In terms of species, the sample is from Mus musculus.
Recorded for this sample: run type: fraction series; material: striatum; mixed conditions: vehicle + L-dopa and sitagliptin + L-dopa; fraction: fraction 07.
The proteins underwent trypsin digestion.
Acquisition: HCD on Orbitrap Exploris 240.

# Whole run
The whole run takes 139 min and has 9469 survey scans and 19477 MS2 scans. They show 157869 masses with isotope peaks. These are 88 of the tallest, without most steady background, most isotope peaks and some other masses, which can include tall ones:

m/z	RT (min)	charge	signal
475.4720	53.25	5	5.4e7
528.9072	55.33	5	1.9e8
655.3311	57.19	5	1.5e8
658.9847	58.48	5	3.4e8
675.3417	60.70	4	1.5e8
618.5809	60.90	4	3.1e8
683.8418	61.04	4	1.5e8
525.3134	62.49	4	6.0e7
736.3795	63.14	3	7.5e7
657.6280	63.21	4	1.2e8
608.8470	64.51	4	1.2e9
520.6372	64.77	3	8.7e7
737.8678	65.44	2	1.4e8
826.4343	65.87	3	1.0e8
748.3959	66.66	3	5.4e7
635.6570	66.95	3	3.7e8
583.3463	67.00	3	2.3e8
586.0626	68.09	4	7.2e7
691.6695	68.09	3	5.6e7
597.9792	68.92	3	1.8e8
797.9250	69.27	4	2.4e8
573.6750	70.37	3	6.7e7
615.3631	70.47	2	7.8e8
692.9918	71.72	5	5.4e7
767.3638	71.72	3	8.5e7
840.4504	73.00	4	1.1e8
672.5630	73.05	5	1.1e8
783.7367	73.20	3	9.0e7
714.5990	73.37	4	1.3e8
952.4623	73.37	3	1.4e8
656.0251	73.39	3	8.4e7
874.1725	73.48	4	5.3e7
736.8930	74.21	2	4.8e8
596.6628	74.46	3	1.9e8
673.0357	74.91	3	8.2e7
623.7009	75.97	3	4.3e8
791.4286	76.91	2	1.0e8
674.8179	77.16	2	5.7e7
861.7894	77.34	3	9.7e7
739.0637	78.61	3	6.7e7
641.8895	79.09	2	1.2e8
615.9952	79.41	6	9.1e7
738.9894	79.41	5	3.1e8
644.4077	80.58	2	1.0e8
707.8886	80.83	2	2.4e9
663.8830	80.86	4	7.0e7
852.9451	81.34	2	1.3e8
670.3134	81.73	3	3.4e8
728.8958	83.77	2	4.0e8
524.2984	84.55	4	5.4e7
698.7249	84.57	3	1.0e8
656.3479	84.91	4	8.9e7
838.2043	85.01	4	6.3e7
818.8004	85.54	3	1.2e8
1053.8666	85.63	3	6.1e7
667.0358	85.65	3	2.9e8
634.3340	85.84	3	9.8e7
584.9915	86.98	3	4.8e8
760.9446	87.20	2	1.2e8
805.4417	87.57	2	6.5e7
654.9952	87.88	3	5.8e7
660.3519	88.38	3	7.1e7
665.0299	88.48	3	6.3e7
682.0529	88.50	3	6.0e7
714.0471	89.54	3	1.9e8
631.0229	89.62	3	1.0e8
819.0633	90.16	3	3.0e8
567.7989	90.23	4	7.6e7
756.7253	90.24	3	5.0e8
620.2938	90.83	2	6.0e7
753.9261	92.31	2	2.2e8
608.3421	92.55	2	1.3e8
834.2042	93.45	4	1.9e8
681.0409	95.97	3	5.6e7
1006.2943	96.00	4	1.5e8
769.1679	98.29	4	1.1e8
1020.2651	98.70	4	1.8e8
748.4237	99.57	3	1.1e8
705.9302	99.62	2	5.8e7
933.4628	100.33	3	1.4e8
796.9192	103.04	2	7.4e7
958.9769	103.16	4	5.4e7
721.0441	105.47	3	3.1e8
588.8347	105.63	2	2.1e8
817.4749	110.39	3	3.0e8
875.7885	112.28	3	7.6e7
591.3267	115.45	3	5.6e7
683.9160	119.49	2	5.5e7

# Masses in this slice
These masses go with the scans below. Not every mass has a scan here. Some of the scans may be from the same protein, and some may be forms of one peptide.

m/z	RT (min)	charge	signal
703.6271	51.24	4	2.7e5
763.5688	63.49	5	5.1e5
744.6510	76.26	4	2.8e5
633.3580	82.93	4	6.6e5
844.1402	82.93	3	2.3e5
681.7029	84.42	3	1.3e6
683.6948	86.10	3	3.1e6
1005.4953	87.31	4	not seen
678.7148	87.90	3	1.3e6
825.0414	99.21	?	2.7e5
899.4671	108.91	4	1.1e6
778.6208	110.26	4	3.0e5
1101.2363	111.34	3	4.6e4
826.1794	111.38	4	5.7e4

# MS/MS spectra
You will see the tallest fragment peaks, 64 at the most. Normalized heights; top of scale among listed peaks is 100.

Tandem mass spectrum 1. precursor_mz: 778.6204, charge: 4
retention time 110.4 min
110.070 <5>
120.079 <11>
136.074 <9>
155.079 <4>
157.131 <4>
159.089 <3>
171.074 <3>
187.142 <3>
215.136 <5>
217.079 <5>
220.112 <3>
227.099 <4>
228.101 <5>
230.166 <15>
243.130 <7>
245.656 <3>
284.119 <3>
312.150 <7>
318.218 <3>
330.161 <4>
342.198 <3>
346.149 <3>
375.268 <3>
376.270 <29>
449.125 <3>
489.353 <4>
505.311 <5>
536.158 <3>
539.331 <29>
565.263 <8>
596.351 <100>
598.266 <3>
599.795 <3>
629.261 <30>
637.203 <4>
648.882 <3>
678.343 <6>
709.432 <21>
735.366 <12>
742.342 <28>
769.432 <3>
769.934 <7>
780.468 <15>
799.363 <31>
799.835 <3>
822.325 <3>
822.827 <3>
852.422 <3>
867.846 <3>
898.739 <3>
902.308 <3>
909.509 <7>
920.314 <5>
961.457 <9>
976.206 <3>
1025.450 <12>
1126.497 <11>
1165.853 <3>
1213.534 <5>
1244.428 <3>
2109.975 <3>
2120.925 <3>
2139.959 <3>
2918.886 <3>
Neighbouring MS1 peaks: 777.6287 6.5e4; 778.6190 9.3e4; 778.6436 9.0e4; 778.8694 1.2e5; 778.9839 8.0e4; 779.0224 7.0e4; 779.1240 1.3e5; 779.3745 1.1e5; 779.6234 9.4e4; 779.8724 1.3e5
First choice: (+42.01)-M(+15.99)RGPELGPETSM(+15.99)EGDVLDTLEALGYK(+229.16)
ID confidence: 90%
Assignments:
110.070 <5> "unassigned"
120.079 <11> "unassigned"
136.074 <9> "imm Y"
155.079 <4> "GP internal"
157.131 <4> "unassigned"
159.089 <3> "unassigned"
171.074 <3> "unassigned"
187.142 <3> "TL-28 internal"
215.136 <5> "TL internal"
217.079 <5> "DT internal"
220.112 <3> "unassigned"
227.099 <4> "PE internal"
228.101 <5> "unassigned"
230.166 <15> "cleaved tag"
243.130 <7> "EL internal"
245.656 <3> "unassigned"
284.119 <3> "GPE internal"
312.150 <7> "LDT-18 internal"
318.218 <3> "unassigned"
330.161 <4> "LDT internal"
342.198 <3> "unassigned"
346.149 <3> "b2"
375.268 <3> "unassigned"
376.270 <29> "y1"
449.125 <3> "M(+15.99)EGD internal"
489.353 <4> "unassigned"
505.311 <5> "unassigned"
536.158 <3> "unassigned"
539.331 <29> "y2"
565.263 <8> "b5-64"
596.351 <100> "y3"
598.266 <3> "b11-18^2+"
599.795 <3> "unassigned"
629.261 <30> "b5"
637.203 <4> "unassigned"
648.882 <3> "unassigned"
678.343 <6> "b6-64"
709.432 <21> "y4"
735.366 <12> "b7-64"
742.342 <28> "b6"
769.432 <3> "unassigned"
769.934 <7> "unassigned"
780.468 <15> "y5"
799.363 <31> "b7"
799.835 <3> "unassigned"
822.325 <3> "b15-18^2+"
822.827 <3> "b15-18^2+ M+1"
852.422 <3> "unassigned"
867.846 <3> "unassigned"
898.739 <3> "unassigned"
902.308 <3> "unassigned"
909.509 <7> "y6"
920.314 <5> "unassigned"
961.457 <9> "b9-64"
976.206 <3> "unassigned"
1025.450 <12> "b9"
1126.497 <11> "b10"
1165.853 <3> "unassigned"
1213.534 <5> "b11"
1244.428 <3> "unassigned"
2109.975 <3> "unassigned"
2120.925 <3> "unassigned"
2139.959 <3> "unassigned"
2918.886 <3> "unassigned"

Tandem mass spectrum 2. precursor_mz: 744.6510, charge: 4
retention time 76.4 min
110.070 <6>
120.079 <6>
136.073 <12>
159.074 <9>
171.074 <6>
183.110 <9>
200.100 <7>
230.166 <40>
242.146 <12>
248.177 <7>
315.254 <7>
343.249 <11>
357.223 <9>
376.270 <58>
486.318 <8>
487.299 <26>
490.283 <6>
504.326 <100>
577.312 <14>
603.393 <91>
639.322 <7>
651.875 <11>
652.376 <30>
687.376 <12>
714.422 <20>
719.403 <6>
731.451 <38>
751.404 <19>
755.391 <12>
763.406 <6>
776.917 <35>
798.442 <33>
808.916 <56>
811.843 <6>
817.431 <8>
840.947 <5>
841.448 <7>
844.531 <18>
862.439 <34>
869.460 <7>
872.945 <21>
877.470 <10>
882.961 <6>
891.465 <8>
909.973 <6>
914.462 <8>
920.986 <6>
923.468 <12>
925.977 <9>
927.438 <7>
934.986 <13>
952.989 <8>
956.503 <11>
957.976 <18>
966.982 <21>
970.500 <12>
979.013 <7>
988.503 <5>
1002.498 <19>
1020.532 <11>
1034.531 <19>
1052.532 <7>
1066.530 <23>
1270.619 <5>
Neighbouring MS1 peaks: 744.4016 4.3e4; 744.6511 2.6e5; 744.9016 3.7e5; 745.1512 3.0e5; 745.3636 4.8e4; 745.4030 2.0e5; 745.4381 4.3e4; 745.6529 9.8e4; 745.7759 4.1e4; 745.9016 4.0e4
First choice: (+229.16)-LM(+15.99)SLGDIRLEQDQTSAQLQVQK(+229.16)
ID confidence: 99%
Assignments:
110.070 <6> "unassigned"
120.079 <6> "unassigned"
136.073 <12> "unassigned"
159.074 <9> "SA internal"
171.074 <6> "unassigned"
183.110 <9> "unassigned"
200.100 <7> "AQ internal"
230.166 <40> "cleaved tag"
242.146 <12> "QL internal"
248.177 <7> "unassigned"
315.254 <7> "a1"
343.249 <11> "b1"
357.223 <9> "unassigned"
376.270 <58> "y1"
486.318 <8> "y2-18"
487.299 <26> "y2-17"
490.283 <6> "b2"
504.326 <100> "y2"
577.312 <14> "b3"
603.393 <91> "y3"
639.322 <7> "unassigned"
651.875 <11> "unassigned"
652.376 <30> "unassigned"
687.376 <12> "b10^2+"
714.422 <20> "y4-17"
719.403 <6> "unassigned"
731.451 <38> "y4"
751.404 <19> "b11^2+"
755.391 <12> "unassigned"
763.406 <6> "unassigned"
776.917 <35> "unassigned"
798.442 <33> "b6-64"
808.916 <56> "b12^2+"
811.843 <6> "unassigned"
817.431 <8> "unassigned"
840.947 <5> "unassigned"
841.448 <7> "unassigned"
844.531 <18> "y5"
862.439 <34> "b6"
869.460 <7> "unassigned"
872.945 <21> "b13^2+"
877.470 <10> "unassigned"
882.961 <6> "unassigned"
891.465 <8> "unassigned"
909.973 <6> "unassigned"
914.462 <8> "b14-18^2+"
920.986 <6> "unassigned"
923.468 <12> "b14^2+"
925.977 <9> "unassigned"
927.438 <7> "unassigned"
934.986 <13> "unassigned"
952.989 <8> "unassigned"
956.503 <11> "unassigned"
957.976 <18> "b15-18^2+"
966.982 <21> "b15^2+"
970.500 <12> "unassigned"
979.013 <7> "unassigned"
988.503 <5> "unassigned"
1002.498 <19> "b16^2+"
1020.532 <11> "unassigned"
1034.531 <19> "unassigned"
1052.532 <7> "unassigned"
1066.530 <23> "b17^2+"
1270.619 <5> "unassigned"

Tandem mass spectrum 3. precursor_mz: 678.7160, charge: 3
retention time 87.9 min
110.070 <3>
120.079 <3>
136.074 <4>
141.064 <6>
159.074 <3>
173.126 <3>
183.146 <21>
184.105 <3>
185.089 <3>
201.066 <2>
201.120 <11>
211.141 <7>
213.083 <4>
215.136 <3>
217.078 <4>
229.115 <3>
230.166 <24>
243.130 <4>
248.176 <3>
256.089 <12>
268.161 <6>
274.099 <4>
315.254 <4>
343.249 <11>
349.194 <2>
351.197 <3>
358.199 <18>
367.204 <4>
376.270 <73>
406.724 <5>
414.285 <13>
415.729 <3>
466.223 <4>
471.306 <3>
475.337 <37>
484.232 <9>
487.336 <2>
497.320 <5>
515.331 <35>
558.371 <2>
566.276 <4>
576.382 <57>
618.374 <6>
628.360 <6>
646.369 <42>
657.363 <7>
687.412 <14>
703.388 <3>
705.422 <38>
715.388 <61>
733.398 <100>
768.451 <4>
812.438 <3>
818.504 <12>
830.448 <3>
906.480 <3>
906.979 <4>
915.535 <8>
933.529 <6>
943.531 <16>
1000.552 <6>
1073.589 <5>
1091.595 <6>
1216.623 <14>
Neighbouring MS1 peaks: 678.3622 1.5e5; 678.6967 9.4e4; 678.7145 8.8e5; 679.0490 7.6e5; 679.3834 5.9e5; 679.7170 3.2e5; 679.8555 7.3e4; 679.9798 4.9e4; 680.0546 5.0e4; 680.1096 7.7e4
First choice: (+229.16)-LATMSPIGTDLETVK(+229.16)
ID confidence: 99%
Assignments:
110.070 <3> "unassigned"
120.079 <3> "unassigned"
136.074 <4> "unassigned"
141.064 <6> "GT-18 internal"
159.074 <3> "GT internal"
173.126 <3> "TV-28 internal"
183.146 <21> "PI-28 internal"
184.105 <3> "unassigned"
185.089 <3> "SP internal"
201.066 <2> "unassigned"
201.120 <11> "TV internal"
211.141 <7> "PI internal"
213.083 <4> "unassigned"
215.136 <3> "LE-28 internal"
217.078 <4> "TD internal"
229.115 <3> "DL internal"
230.166 <24> "cleaved tag"
243.130 <4> "LE internal"
248.176 <3> "unassigned"
256.089 <12> "GTD-18 internal"
268.161 <6> "PIG internal"
274.099 <4> "GTD internal"
315.254 <4> "a1"
343.249 <11> "b1"
349.194 <2> "unassigned"
351.197 <3> "unassigned"
358.199 <18> "unassigned"
367.204 <4> "unassigned"
376.270 <73> "y1"
406.724 <5> "unassigned"
414.285 <13> "b2"
415.729 <3> "unassigned"
466.223 <4> "unassigned"
471.306 <3> "unassigned"
475.337 <37> "y2"
484.232 <9> "PIGTD internal"
487.336 <2> "a3"
497.320 <5> "b3-18"
515.331 <35> "b3"
558.371 <2> "y3-18"
566.276 <4> "unassigned"
576.382 <57> "y3"
618.374 <6> "a4"
628.360 <6> "b4-18"
646.369 <42> "b4"
657.363 <7> "unassigned"
687.412 <14> "y4-18"
703.388 <3> "unassigned"
705.422 <38> "y4"
715.388 <61> "b5-18"
733.398 <100> "b5"
768.451 <4> "unassigned"
812.438 <3> "b6-18"
818.504 <12> "y5"
830.448 <3> "b6"
906.480 <3> "unassigned"
906.979 <4> "unassigned"
915.535 <8> "a7"
933.529 <6> "y6"
943.531 <16> "b7"
1000.552 <6> "b8"
1073.589 <5> "y8-18"
1091.595 <6> "y8"
1216.623 <14> "b10"

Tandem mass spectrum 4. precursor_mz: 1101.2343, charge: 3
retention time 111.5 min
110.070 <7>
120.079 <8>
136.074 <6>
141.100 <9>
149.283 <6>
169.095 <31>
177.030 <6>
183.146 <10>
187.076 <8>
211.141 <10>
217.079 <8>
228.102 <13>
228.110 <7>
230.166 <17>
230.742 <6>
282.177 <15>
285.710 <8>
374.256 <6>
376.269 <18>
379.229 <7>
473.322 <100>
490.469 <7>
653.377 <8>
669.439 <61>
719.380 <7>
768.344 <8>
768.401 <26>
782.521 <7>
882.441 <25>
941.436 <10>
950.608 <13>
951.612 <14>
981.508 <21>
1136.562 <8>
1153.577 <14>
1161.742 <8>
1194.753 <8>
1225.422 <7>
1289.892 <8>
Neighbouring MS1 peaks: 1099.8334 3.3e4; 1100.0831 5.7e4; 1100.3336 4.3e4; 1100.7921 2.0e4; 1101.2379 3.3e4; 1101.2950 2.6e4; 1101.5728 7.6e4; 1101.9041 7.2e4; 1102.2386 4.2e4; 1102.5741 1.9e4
First choice: (+229.16)-YFLDNVGNTDNSESQEVPIPAIPVPK(+229.16)
ID confidence: 90%
Assignments:
110.070 <7> "unassigned"
120.079 <8> "imm F"
136.074 <6> "imm Y"
141.100 <9> "PA-28 internal"
149.283 <6> "unassigned"
169.095 <31> "PA internal"
177.030 <6> "unassigned"
183.146 <10> "PI-28 internal"
187.076 <8> "unassigned"
211.141 <10> "PI internal"
217.079 <8> "TD internal"
228.102 <13> "unassigned"
228.110 <7> "unassigned"
230.166 <17> "cleaved tag"
230.742 <6> "unassigned"
282.177 <15> "IPA internal"
285.710 <8> "unassigned"
374.256 <6> "unassigned"
376.269 <18> "y1"
379.229 <7> "PIPA internal"
473.322 <100> "y2"
490.469 <7> "unassigned"
653.377 <8> "b3"
669.439 <61> "y4"
719.380 <7> "unassigned"
768.344 <8> "unassigned"
768.401 <26> "b4"
782.521 <7> "y5"
882.441 <25> "b5"
941.436 <10> "unassigned"
950.608 <13> "y7"
951.612 <14> "y7 M+1"
981.508 <21> "b6"
1136.562 <8> "unassigned"
1153.577 <14> "unassigned"
1161.742 <8> "unassigned"
1194.753 <8> "unassigned"
1225.422 <7> "unassigned"
1289.892 <8> "unassigned"

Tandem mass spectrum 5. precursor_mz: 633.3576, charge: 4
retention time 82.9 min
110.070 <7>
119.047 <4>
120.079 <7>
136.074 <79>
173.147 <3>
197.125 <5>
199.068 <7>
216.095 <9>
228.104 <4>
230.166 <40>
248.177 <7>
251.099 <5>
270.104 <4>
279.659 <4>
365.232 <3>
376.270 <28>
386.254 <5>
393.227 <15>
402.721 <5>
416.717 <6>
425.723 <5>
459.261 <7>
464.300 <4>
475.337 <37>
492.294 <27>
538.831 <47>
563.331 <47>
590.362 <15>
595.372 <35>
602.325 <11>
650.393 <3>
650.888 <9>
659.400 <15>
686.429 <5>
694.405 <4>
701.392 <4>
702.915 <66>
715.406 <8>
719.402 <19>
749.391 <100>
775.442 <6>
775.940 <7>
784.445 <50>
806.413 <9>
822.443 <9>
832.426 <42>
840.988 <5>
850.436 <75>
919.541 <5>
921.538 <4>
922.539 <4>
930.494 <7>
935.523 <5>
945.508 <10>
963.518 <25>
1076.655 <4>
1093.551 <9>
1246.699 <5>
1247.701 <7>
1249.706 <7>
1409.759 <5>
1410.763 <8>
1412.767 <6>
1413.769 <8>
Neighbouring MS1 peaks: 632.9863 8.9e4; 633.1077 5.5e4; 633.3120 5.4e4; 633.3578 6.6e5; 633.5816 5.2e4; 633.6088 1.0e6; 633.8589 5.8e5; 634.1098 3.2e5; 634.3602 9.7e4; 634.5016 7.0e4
First choice: (+229.16)-YVAADTLYSQIK(+229.16)EDVK(+229.16)
ID confidence: 99%
Assignments:
110.070 <7> "unassigned"
119.047 <4> "unassigned"
120.079 <7> "unassigned"
136.074 <79> "imm Y"
173.147 <3> "unassigned"
197.125 <5> "unassigned"
199.068 <7> "unassigned"
216.095 <9> "SQ internal"
228.104 <4> "unassigned"
230.166 <40> "cleaved tag"
248.177 <7> "unassigned"
251.099 <5> "YS internal"
270.104 <4> "unassigned"
279.659 <4> "unassigned"
365.232 <3> "a1"
376.270 <28> "y1"
386.254 <5> "unassigned"
393.227 <15> "b1"
402.721 <5> "unassigned"
416.717 <6> "unassigned"
425.723 <5> "unassigned"
459.261 <7> "unassigned"
464.300 <4> "a2"
475.337 <37> "y2"
492.294 <27> "b2"
538.831 <47> "y5^2+"
563.331 <47> "b3"
590.362 <15> "y3"
595.372 <35> "y6^2+"
602.325 <11> "K(+229.16)ED internal"
650.393 <3> "y7-18^2+"
650.888 <9> "y7-17^2+"
659.400 <15> "y7^2+"
686.429 <5> "SQIK(+229.16) internal"
694.405 <4> "y8-17^2+"
701.392 <4> "y4-18"
702.915 <66> "y8^2+"
715.406 <8> "IK(+229.16)ED internal"
719.402 <19> "y4"
749.391 <100> "b5"
775.442 <6> "y9-18^2+"
775.940 <7> "y9-17^2+"
784.445 <50> "y9^2+"
806.413 <9> "unassigned"
822.443 <9> "a6"
832.426 <42> "b6-18"
840.988 <5> "y10^2+"
850.436 <75> "b6"
919.541 <5> "unassigned"
921.538 <4> "unassigned"
922.539 <4> "unassigned"
930.494 <7> "unassigned"
935.523 <5> "a7"
945.508 <10> "b7-18"
963.518 <25> "b7"
1076.655 <4> "y5"
1093.551 <9> "unassigned"
1246.699 <5> "unassigned"
1247.701 <7> "unassigned"
1249.706 <7> "unassigned"
1409.759 <5> "unassigned"
1410.763 <8> "unassigned"
1412.767 <6> "unassigned"
1413.769 <8> "unassigned"

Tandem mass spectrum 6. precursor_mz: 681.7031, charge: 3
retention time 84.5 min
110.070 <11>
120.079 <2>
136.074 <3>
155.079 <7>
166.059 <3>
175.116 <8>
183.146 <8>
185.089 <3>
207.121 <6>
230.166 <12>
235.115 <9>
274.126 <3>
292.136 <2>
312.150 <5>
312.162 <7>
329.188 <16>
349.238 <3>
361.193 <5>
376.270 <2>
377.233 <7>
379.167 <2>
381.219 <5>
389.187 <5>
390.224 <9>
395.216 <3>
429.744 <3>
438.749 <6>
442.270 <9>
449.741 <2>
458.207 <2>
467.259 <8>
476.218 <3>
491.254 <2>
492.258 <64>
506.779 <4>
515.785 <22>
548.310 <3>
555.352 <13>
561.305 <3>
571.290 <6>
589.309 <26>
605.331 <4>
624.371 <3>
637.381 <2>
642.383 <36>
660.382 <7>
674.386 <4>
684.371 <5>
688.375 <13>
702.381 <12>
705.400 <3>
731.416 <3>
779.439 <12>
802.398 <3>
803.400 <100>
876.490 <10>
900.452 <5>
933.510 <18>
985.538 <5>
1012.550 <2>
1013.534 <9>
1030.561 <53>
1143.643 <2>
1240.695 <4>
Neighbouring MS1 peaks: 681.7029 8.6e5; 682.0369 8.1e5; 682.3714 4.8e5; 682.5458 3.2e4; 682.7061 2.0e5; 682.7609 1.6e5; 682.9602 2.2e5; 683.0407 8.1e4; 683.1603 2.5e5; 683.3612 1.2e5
First choice: (+229.16)-FDPVDPLPGPHSLLPGR
ID confidence: 99%
Assignments:
110.070 <11> "imm H"
120.079 <2> "imm F"
136.074 <3> "unassigned"
155.079 <7> "PG internal"
166.059 <3> "unassigned"
175.116 <8> "y1"
183.146 <8> "unassigned"
185.089 <3> "unassigned"
207.121 <6> "PH-28 internal"
230.166 <12> "cleaved tag"
235.115 <9> "PH internal"
274.126 <3> "unassigned"
292.136 <2> "GPH internal"
312.150 <5> "DPV internal"
312.162 <7> "y3-17"
329.188 <16> "y3"
349.238 <3> "a1"
361.193 <5> "unassigned"
376.270 <2> "unassigned"
377.233 <7> "b1"
379.167 <2> "GPHS internal"
381.219 <5> "y7-18^2+"
389.187 <5> "PGPH internal"
390.224 <9> "y7^2+"
395.216 <3> "unassigned"
429.744 <3> "y8-18^2+"
438.749 <6> "y8^2+"
442.270 <9> "y4"
449.741 <2> "unassigned"
458.207 <2> "unassigned"
467.259 <8> "y9^2+"
476.218 <3> "PGPHS internal"
491.254 <2> "unassigned"
492.258 <64> "b2"
506.779 <4> "y10-18^2+"
515.785 <22> "y10^2+"
548.310 <3> "PHSLL internal"
555.352 <13> "y5"
561.305 <3> "unassigned"
571.290 <6> "unassigned"
589.309 <26> "b3"
605.331 <4> "unassigned"
624.371 <3> "y6-18"
637.381 <2> "unassigned"
642.383 <36> "y6"
660.382 <7> "a4"
674.386 <4> "unassigned"
684.371 <5> "unassigned"
688.375 <13> "b4"
702.381 <12> "unassigned"
705.400 <3> "unassigned"
731.416 <3> "unassigned"
779.439 <12> "y7"
802.398 <3> "unassigned"
803.400 <100> "b5"
876.490 <10> "y8"
900.452 <5> "b6"
933.510 <18> "y9"
985.538 <5> "a7"
1012.550 <2> "y10-18"
1013.534 <9> "b7"
1030.561 <53> "y10"
1143.643 <2> "y11"
1240.695 <4> "y12"

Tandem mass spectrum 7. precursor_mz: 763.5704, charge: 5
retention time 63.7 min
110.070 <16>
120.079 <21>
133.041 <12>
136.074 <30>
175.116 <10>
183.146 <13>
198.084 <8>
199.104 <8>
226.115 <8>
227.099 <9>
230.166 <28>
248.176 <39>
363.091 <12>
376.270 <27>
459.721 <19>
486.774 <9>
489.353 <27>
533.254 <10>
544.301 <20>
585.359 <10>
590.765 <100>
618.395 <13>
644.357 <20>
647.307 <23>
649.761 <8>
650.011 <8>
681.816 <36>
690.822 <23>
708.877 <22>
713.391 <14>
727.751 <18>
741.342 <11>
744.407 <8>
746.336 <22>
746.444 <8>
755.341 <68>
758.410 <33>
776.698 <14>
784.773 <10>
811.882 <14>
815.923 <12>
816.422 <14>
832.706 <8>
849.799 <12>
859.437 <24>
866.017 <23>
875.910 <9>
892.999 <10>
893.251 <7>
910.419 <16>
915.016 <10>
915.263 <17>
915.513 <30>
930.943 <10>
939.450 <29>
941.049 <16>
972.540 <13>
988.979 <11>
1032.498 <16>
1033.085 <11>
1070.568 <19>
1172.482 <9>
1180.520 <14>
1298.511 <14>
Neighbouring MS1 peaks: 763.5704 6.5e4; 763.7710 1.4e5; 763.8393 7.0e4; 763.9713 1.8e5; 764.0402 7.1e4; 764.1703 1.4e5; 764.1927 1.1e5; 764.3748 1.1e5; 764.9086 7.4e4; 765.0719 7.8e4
First choice: (+229.16)-RGSDASDFDISEIQSVC(+57.02)SDVETVPQTHRPVPR
ID confidence: 99%
Assignments:
110.070 <16> "imm H"
120.079 <21> "imm F"
133.041 <12> "imm C(cam)"
136.074 <30> "unassigned"
175.116 <10> "y1"
183.146 <13> "unassigned"
198.084 <8> "unassigned"
199.104 <8> "unassigned"
226.115 <8> "PQ internal"
227.099 <9> "unassigned"
230.166 <28> "cleaved tag"
248.176 <39> "unassigned"
363.091 <12> "C(+57.02)SD internal"
376.270 <27> "unassigned"
459.721 <19> "b7^2+"
486.774 <9> "y8-18^2+"
489.353 <27> "unassigned"
533.254 <10> "b8^2+"
544.301 <20> "y9^2+"
585.359 <10> "unassigned"
590.765 <100> "b9^2+"
618.395 <13> "unassigned"
644.357 <20> "y11^2+"
647.307 <23> "b10^2+"
649.761 <8> "unassigned"
650.011 <8> "unassigned"
681.816 <36> "b11-18^2+"
690.822 <23> "b11^2+"
708.877 <22> "y12^2+"
713.391 <14> "unassigned"
727.751 <18> "unassigned"
741.342 <11> "unassigned"
744.407 <8> "y6-17"
746.336 <22> "b12-18^2+"
746.444 <8> "unassigned"
755.341 <68> "b12^2+"
758.410 <33> "y13^2+"
776.698 <14> "unassigned"
784.773 <10> "unassigned"
811.882 <14> "b13^2+"
815.923 <12> "y14^2+"
816.422 <14> "y14^2+ M+1"
832.706 <8> "unassigned"
849.799 <12> "unassigned"
859.437 <24> "y15^2+"
866.017 <23> "unassigned"
875.910 <9> "b14^2+"
892.999 <10> "unassigned"
893.251 <7> "unassigned"
910.419 <16> "b15-18^2+"
915.016 <10> "unassigned"
915.263 <17> "unassigned"
915.513 <30> "unassigned"
930.943 <10> "y16-17^2+"
939.450 <29> "y16^2+"
941.049 <16> "unassigned"
972.540 <13> "y8-18"
988.979 <11> "y17^2+"
1032.498 <16> "y18^2+"
1033.085 <11> "unassigned"
1070.568 <19> "y9-17"
1172.482 <9> "unassigned"
1180.520 <14> "b9"
1298.511 <14> "unassigned"

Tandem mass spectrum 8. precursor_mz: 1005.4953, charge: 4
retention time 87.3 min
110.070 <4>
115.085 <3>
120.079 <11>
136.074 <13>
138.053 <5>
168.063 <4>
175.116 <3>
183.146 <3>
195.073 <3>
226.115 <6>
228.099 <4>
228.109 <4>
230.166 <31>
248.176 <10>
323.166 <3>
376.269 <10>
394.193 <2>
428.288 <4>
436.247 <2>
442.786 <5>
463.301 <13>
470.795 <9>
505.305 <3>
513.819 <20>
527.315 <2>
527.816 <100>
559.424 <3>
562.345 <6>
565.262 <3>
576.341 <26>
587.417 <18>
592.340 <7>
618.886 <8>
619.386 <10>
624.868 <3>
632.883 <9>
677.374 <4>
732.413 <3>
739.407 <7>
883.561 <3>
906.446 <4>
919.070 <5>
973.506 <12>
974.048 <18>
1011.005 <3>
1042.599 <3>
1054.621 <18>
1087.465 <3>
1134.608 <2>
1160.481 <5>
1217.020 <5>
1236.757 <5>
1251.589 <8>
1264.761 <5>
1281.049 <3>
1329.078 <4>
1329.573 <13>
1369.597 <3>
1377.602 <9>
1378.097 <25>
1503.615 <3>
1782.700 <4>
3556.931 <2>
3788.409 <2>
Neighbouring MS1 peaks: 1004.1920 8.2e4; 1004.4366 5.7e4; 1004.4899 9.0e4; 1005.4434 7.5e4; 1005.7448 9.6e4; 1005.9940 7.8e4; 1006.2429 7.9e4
First choice: no confident match

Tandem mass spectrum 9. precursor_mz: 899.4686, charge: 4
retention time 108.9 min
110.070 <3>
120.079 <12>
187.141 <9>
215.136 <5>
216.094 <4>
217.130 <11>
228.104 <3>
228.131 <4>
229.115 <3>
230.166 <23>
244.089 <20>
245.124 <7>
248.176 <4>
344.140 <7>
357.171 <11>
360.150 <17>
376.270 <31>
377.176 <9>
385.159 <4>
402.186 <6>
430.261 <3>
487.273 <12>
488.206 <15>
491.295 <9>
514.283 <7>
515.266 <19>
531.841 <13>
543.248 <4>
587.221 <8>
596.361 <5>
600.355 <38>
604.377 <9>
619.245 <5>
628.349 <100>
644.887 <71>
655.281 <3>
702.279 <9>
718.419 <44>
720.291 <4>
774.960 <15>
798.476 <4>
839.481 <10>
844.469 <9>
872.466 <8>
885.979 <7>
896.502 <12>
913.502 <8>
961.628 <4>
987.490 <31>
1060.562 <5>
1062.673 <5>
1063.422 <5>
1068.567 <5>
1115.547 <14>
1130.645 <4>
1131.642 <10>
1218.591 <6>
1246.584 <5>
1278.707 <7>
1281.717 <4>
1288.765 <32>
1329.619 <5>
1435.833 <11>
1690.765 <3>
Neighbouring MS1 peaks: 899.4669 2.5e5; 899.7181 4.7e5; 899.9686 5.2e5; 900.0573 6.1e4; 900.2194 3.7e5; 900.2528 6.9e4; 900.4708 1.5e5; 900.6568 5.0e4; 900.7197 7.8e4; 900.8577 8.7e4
First choice: no confident match

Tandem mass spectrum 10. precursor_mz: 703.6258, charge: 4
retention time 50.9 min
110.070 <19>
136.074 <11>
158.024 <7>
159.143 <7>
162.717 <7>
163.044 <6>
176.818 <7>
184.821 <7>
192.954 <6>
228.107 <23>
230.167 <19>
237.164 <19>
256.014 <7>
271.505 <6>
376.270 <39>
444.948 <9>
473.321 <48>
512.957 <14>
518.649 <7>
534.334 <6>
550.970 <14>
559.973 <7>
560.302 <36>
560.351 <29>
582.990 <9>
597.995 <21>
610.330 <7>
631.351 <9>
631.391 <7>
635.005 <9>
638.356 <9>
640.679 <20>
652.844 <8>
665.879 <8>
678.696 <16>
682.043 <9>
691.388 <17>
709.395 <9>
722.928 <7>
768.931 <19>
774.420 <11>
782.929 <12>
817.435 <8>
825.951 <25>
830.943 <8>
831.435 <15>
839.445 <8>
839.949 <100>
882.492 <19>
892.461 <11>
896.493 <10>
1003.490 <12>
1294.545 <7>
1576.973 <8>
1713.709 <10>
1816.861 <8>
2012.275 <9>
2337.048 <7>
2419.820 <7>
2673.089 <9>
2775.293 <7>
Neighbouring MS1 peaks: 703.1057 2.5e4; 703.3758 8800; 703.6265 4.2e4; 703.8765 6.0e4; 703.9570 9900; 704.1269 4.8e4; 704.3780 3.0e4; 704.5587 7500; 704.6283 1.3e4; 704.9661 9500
First choice: (+229.16)-SRLK(+229.16)EEESFNIQNSMSPK(+229.16)
ID confidence: 99%
Assignments:
110.070 <19> "unassigned"
136.074 <11> "unassigned"
158.024 <7> "unassigned"
159.143 <7> "unassigned"
162.717 <7> "unassigned"
163.044 <6> "unassigned"
176.818 <7> "unassigned"
184.821 <7> "unassigned"
192.954 <6> "unassigned"
228.107 <23> "unassigned"
230.167 <19> "cleaved tag"
237.164 <19> "y2^2+"
256.014 <7> "unassigned"
271.505 <6> "unassigned"
376.270 <39> "y1"
444.948 <9> "unassigned"
473.321 <48> "y2"
512.957 <14> "unassigned"
518.649 <7> "unassigned"
534.334 <6> "unassigned"
550.970 <14> "unassigned"
559.973 <7> "unassigned"
560.302 <36> "b10^3+"
560.351 <29> "y3"
582.990 <9> "unassigned"
597.995 <21> "b11^3+"
610.330 <7> "unassigned"
631.351 <9> "unassigned"
631.391 <7> "unassigned"
635.005 <9> "unassigned"
638.356 <9> "unassigned"
640.679 <20> "b12^3+"
652.844 <8> "unassigned"
665.879 <8> "b7^2+"
678.696 <16> "b13^3+"
682.043 <9> "unassigned"
691.388 <17> "y4"
709.395 <9> "b8^2+"
722.928 <7> "unassigned"
768.931 <19> "unassigned"
774.420 <11> "b9-17^2+"
782.929 <12> "b9^2+"
817.435 <8> "unassigned"
825.951 <25> "unassigned"
830.943 <8> "b10-18^2+"
831.435 <15> "b10-17^2+"
839.445 <8> "unassigned"
839.949 <100> "b10^2+"
882.492 <19> "unassigned"
892.461 <11> "y6"
896.493 <10> "b11^2+"
1003.490 <12> "y7-17"
1294.545 <7> "unassigned"
1576.973 <8> "unassigned"
1713.709 <10> "unassigned"
1816.861 <8> "unassigned"
2012.275 <9> "unassigned"
2337.048 <7> "unassigned"
2419.820 <7> "unassigned"
2673.089 <9> "unassigned"
2775.293 <7> "unassigned"

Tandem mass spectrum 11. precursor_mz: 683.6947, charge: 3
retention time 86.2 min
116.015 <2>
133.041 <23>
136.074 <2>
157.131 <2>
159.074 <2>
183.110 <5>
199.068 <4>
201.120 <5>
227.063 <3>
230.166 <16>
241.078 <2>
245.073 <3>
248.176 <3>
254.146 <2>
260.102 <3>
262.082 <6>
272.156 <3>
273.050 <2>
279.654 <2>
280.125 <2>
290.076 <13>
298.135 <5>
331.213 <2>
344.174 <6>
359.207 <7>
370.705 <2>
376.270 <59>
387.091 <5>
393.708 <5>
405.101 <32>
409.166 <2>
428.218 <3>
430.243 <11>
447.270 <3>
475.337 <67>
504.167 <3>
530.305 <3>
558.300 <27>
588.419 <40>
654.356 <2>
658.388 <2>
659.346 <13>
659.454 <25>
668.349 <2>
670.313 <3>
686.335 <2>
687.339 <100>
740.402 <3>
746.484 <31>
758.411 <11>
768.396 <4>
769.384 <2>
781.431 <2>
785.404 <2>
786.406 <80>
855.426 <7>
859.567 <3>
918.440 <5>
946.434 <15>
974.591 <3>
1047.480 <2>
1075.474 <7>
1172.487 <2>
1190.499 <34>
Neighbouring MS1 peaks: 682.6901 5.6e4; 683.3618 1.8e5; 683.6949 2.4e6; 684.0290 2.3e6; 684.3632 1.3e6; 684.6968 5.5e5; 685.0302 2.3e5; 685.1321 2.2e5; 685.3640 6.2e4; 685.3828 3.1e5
First choice: (+229.16)-EAQEVC(+57.02)EDLSALVK(+229.16)
ID confidence: 99%
Assignments:
116.015 <2> "unassigned"
133.041 <23> "imm C(cam)"
136.074 <2> "unassigned"
157.131 <2> "unassigned"
159.074 <2> "SA internal"
183.110 <5> "LS-18 internal"
199.068 <4> "unassigned"
201.120 <5> "LS internal"
227.063 <3> "ED-18 internal"
230.166 <16> "cleaved tag"
241.078 <2> "unassigned"
245.073 <3> "ED internal"
248.176 <3> "unassigned"
254.146 <2> "LSA-18 internal"
260.102 <3> "VC(+57.02) internal"
262.082 <6> "C(+57.02)E-28 internal"
272.156 <3> "LSA internal"
273.050 <2> "unassigned"
279.654 <2> "unassigned"
280.125 <2> "unassigned"
290.076 <13> "C(+57.02)E internal"
298.135 <5> "unassigned"
331.213 <2> "a1"
344.174 <6> "unassigned"
359.207 <7> "b1"
370.705 <2> "unassigned"
376.270 <59> "y1"
387.091 <5> "C(+57.02)ED-18 internal"
393.708 <5> "unassigned"
405.101 <32> "C(+57.02)ED internal"
409.166 <2> "unassigned"
428.218 <3> "unassigned"
430.243 <11> "b2"
447.270 <3> "unassigned"
475.337 <67> "y2"
504.167 <3> "VC(+57.02)ED internal"
530.305 <3> "a3"
558.300 <27> "b3"
588.419 <40> "y3"
654.356 <2> "unassigned"
658.388 <2> "unassigned"
659.346 <13> "a4"
659.454 <25> "y4"
668.349 <2> "unassigned"
670.313 <3> "b4-17"
686.335 <2> "unassigned"
687.339 <100> "b4"
740.402 <3> "unassigned"
746.484 <31> "y5"
758.411 <11> "a5"
768.396 <4> "b5-18"
769.384 <2> "b5-17"
781.431 <2> "unassigned"
785.404 <2> "unassigned"
786.406 <80> "b5"
855.426 <7> "unassigned"
859.567 <3> "y6"
918.440 <5> "a6"
946.434 <15> "b6"
974.591 <3> "y7"
1047.480 <2> "a7"
1075.474 <7> "b7"
1172.487 <2> "b8-18"
1190.499 <34> "b8"

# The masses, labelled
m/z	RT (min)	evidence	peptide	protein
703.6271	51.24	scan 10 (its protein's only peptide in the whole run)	(+229.16)-SRLK(+229.16)EEESFNIQNSMSPK(+229.16)	Cspg5 (rests on one peptide)
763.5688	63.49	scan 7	(+229.16)-RGSDASDFDISEIQSVC(+57.02)SDVETVPQTHRPVPR	Dst
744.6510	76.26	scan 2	(+229.16)-LM(+15.99)SLGDIRLEQDQTSAQLQVQK(+229.16)	Dst
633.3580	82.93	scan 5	(+229.16)-YVAADTLYSQIK(+229.16)EDVK(+229.16)	Dst
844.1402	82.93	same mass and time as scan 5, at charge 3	(+229.16)-YVAADTLYSQIK(+229.16)EDVK(+229.16)	Dst
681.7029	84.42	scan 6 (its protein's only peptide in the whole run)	(+229.16)-FDPVDPLPGPHSLLPGR	Fbxo7 (rests on one peptide)
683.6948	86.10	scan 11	(+229.16)-EAQEVC(+57.02)EDLSALVK(+229.16)	Dst
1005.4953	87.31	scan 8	not assigned	-
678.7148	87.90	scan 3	(+229.16)-LATMSPIGTDLETVK(+229.16)	Dst
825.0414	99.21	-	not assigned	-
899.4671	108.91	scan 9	not assigned	-
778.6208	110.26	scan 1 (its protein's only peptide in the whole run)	(+42.01)-M(+15.99)RGPELGPETSM(+15.99)EGDVLDTLEALGYK(+229.16)	Fam98b (rests on one peptide)
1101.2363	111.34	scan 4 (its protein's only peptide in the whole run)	(+229.16)-YFLDNVGNTDNSESQEVPIPAIPVPK(+229.16)	Mindy4 (rests on one peptide)
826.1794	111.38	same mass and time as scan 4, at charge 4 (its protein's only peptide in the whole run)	(+229.16)-YFLDNVGNTDNSESQEVPIPAIPVPK(+229.16)	Mindy4 (rests on one peptide)

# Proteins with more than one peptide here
- Scans 2, 3, 5, 7 and 11: 5 peptides of Dystonin (Dst, Q91ZU6). These scans cover residues 4726-4739, 5673-5694, 5841-5856, 6112-6126 and 7331-7362 of its 7393 residues.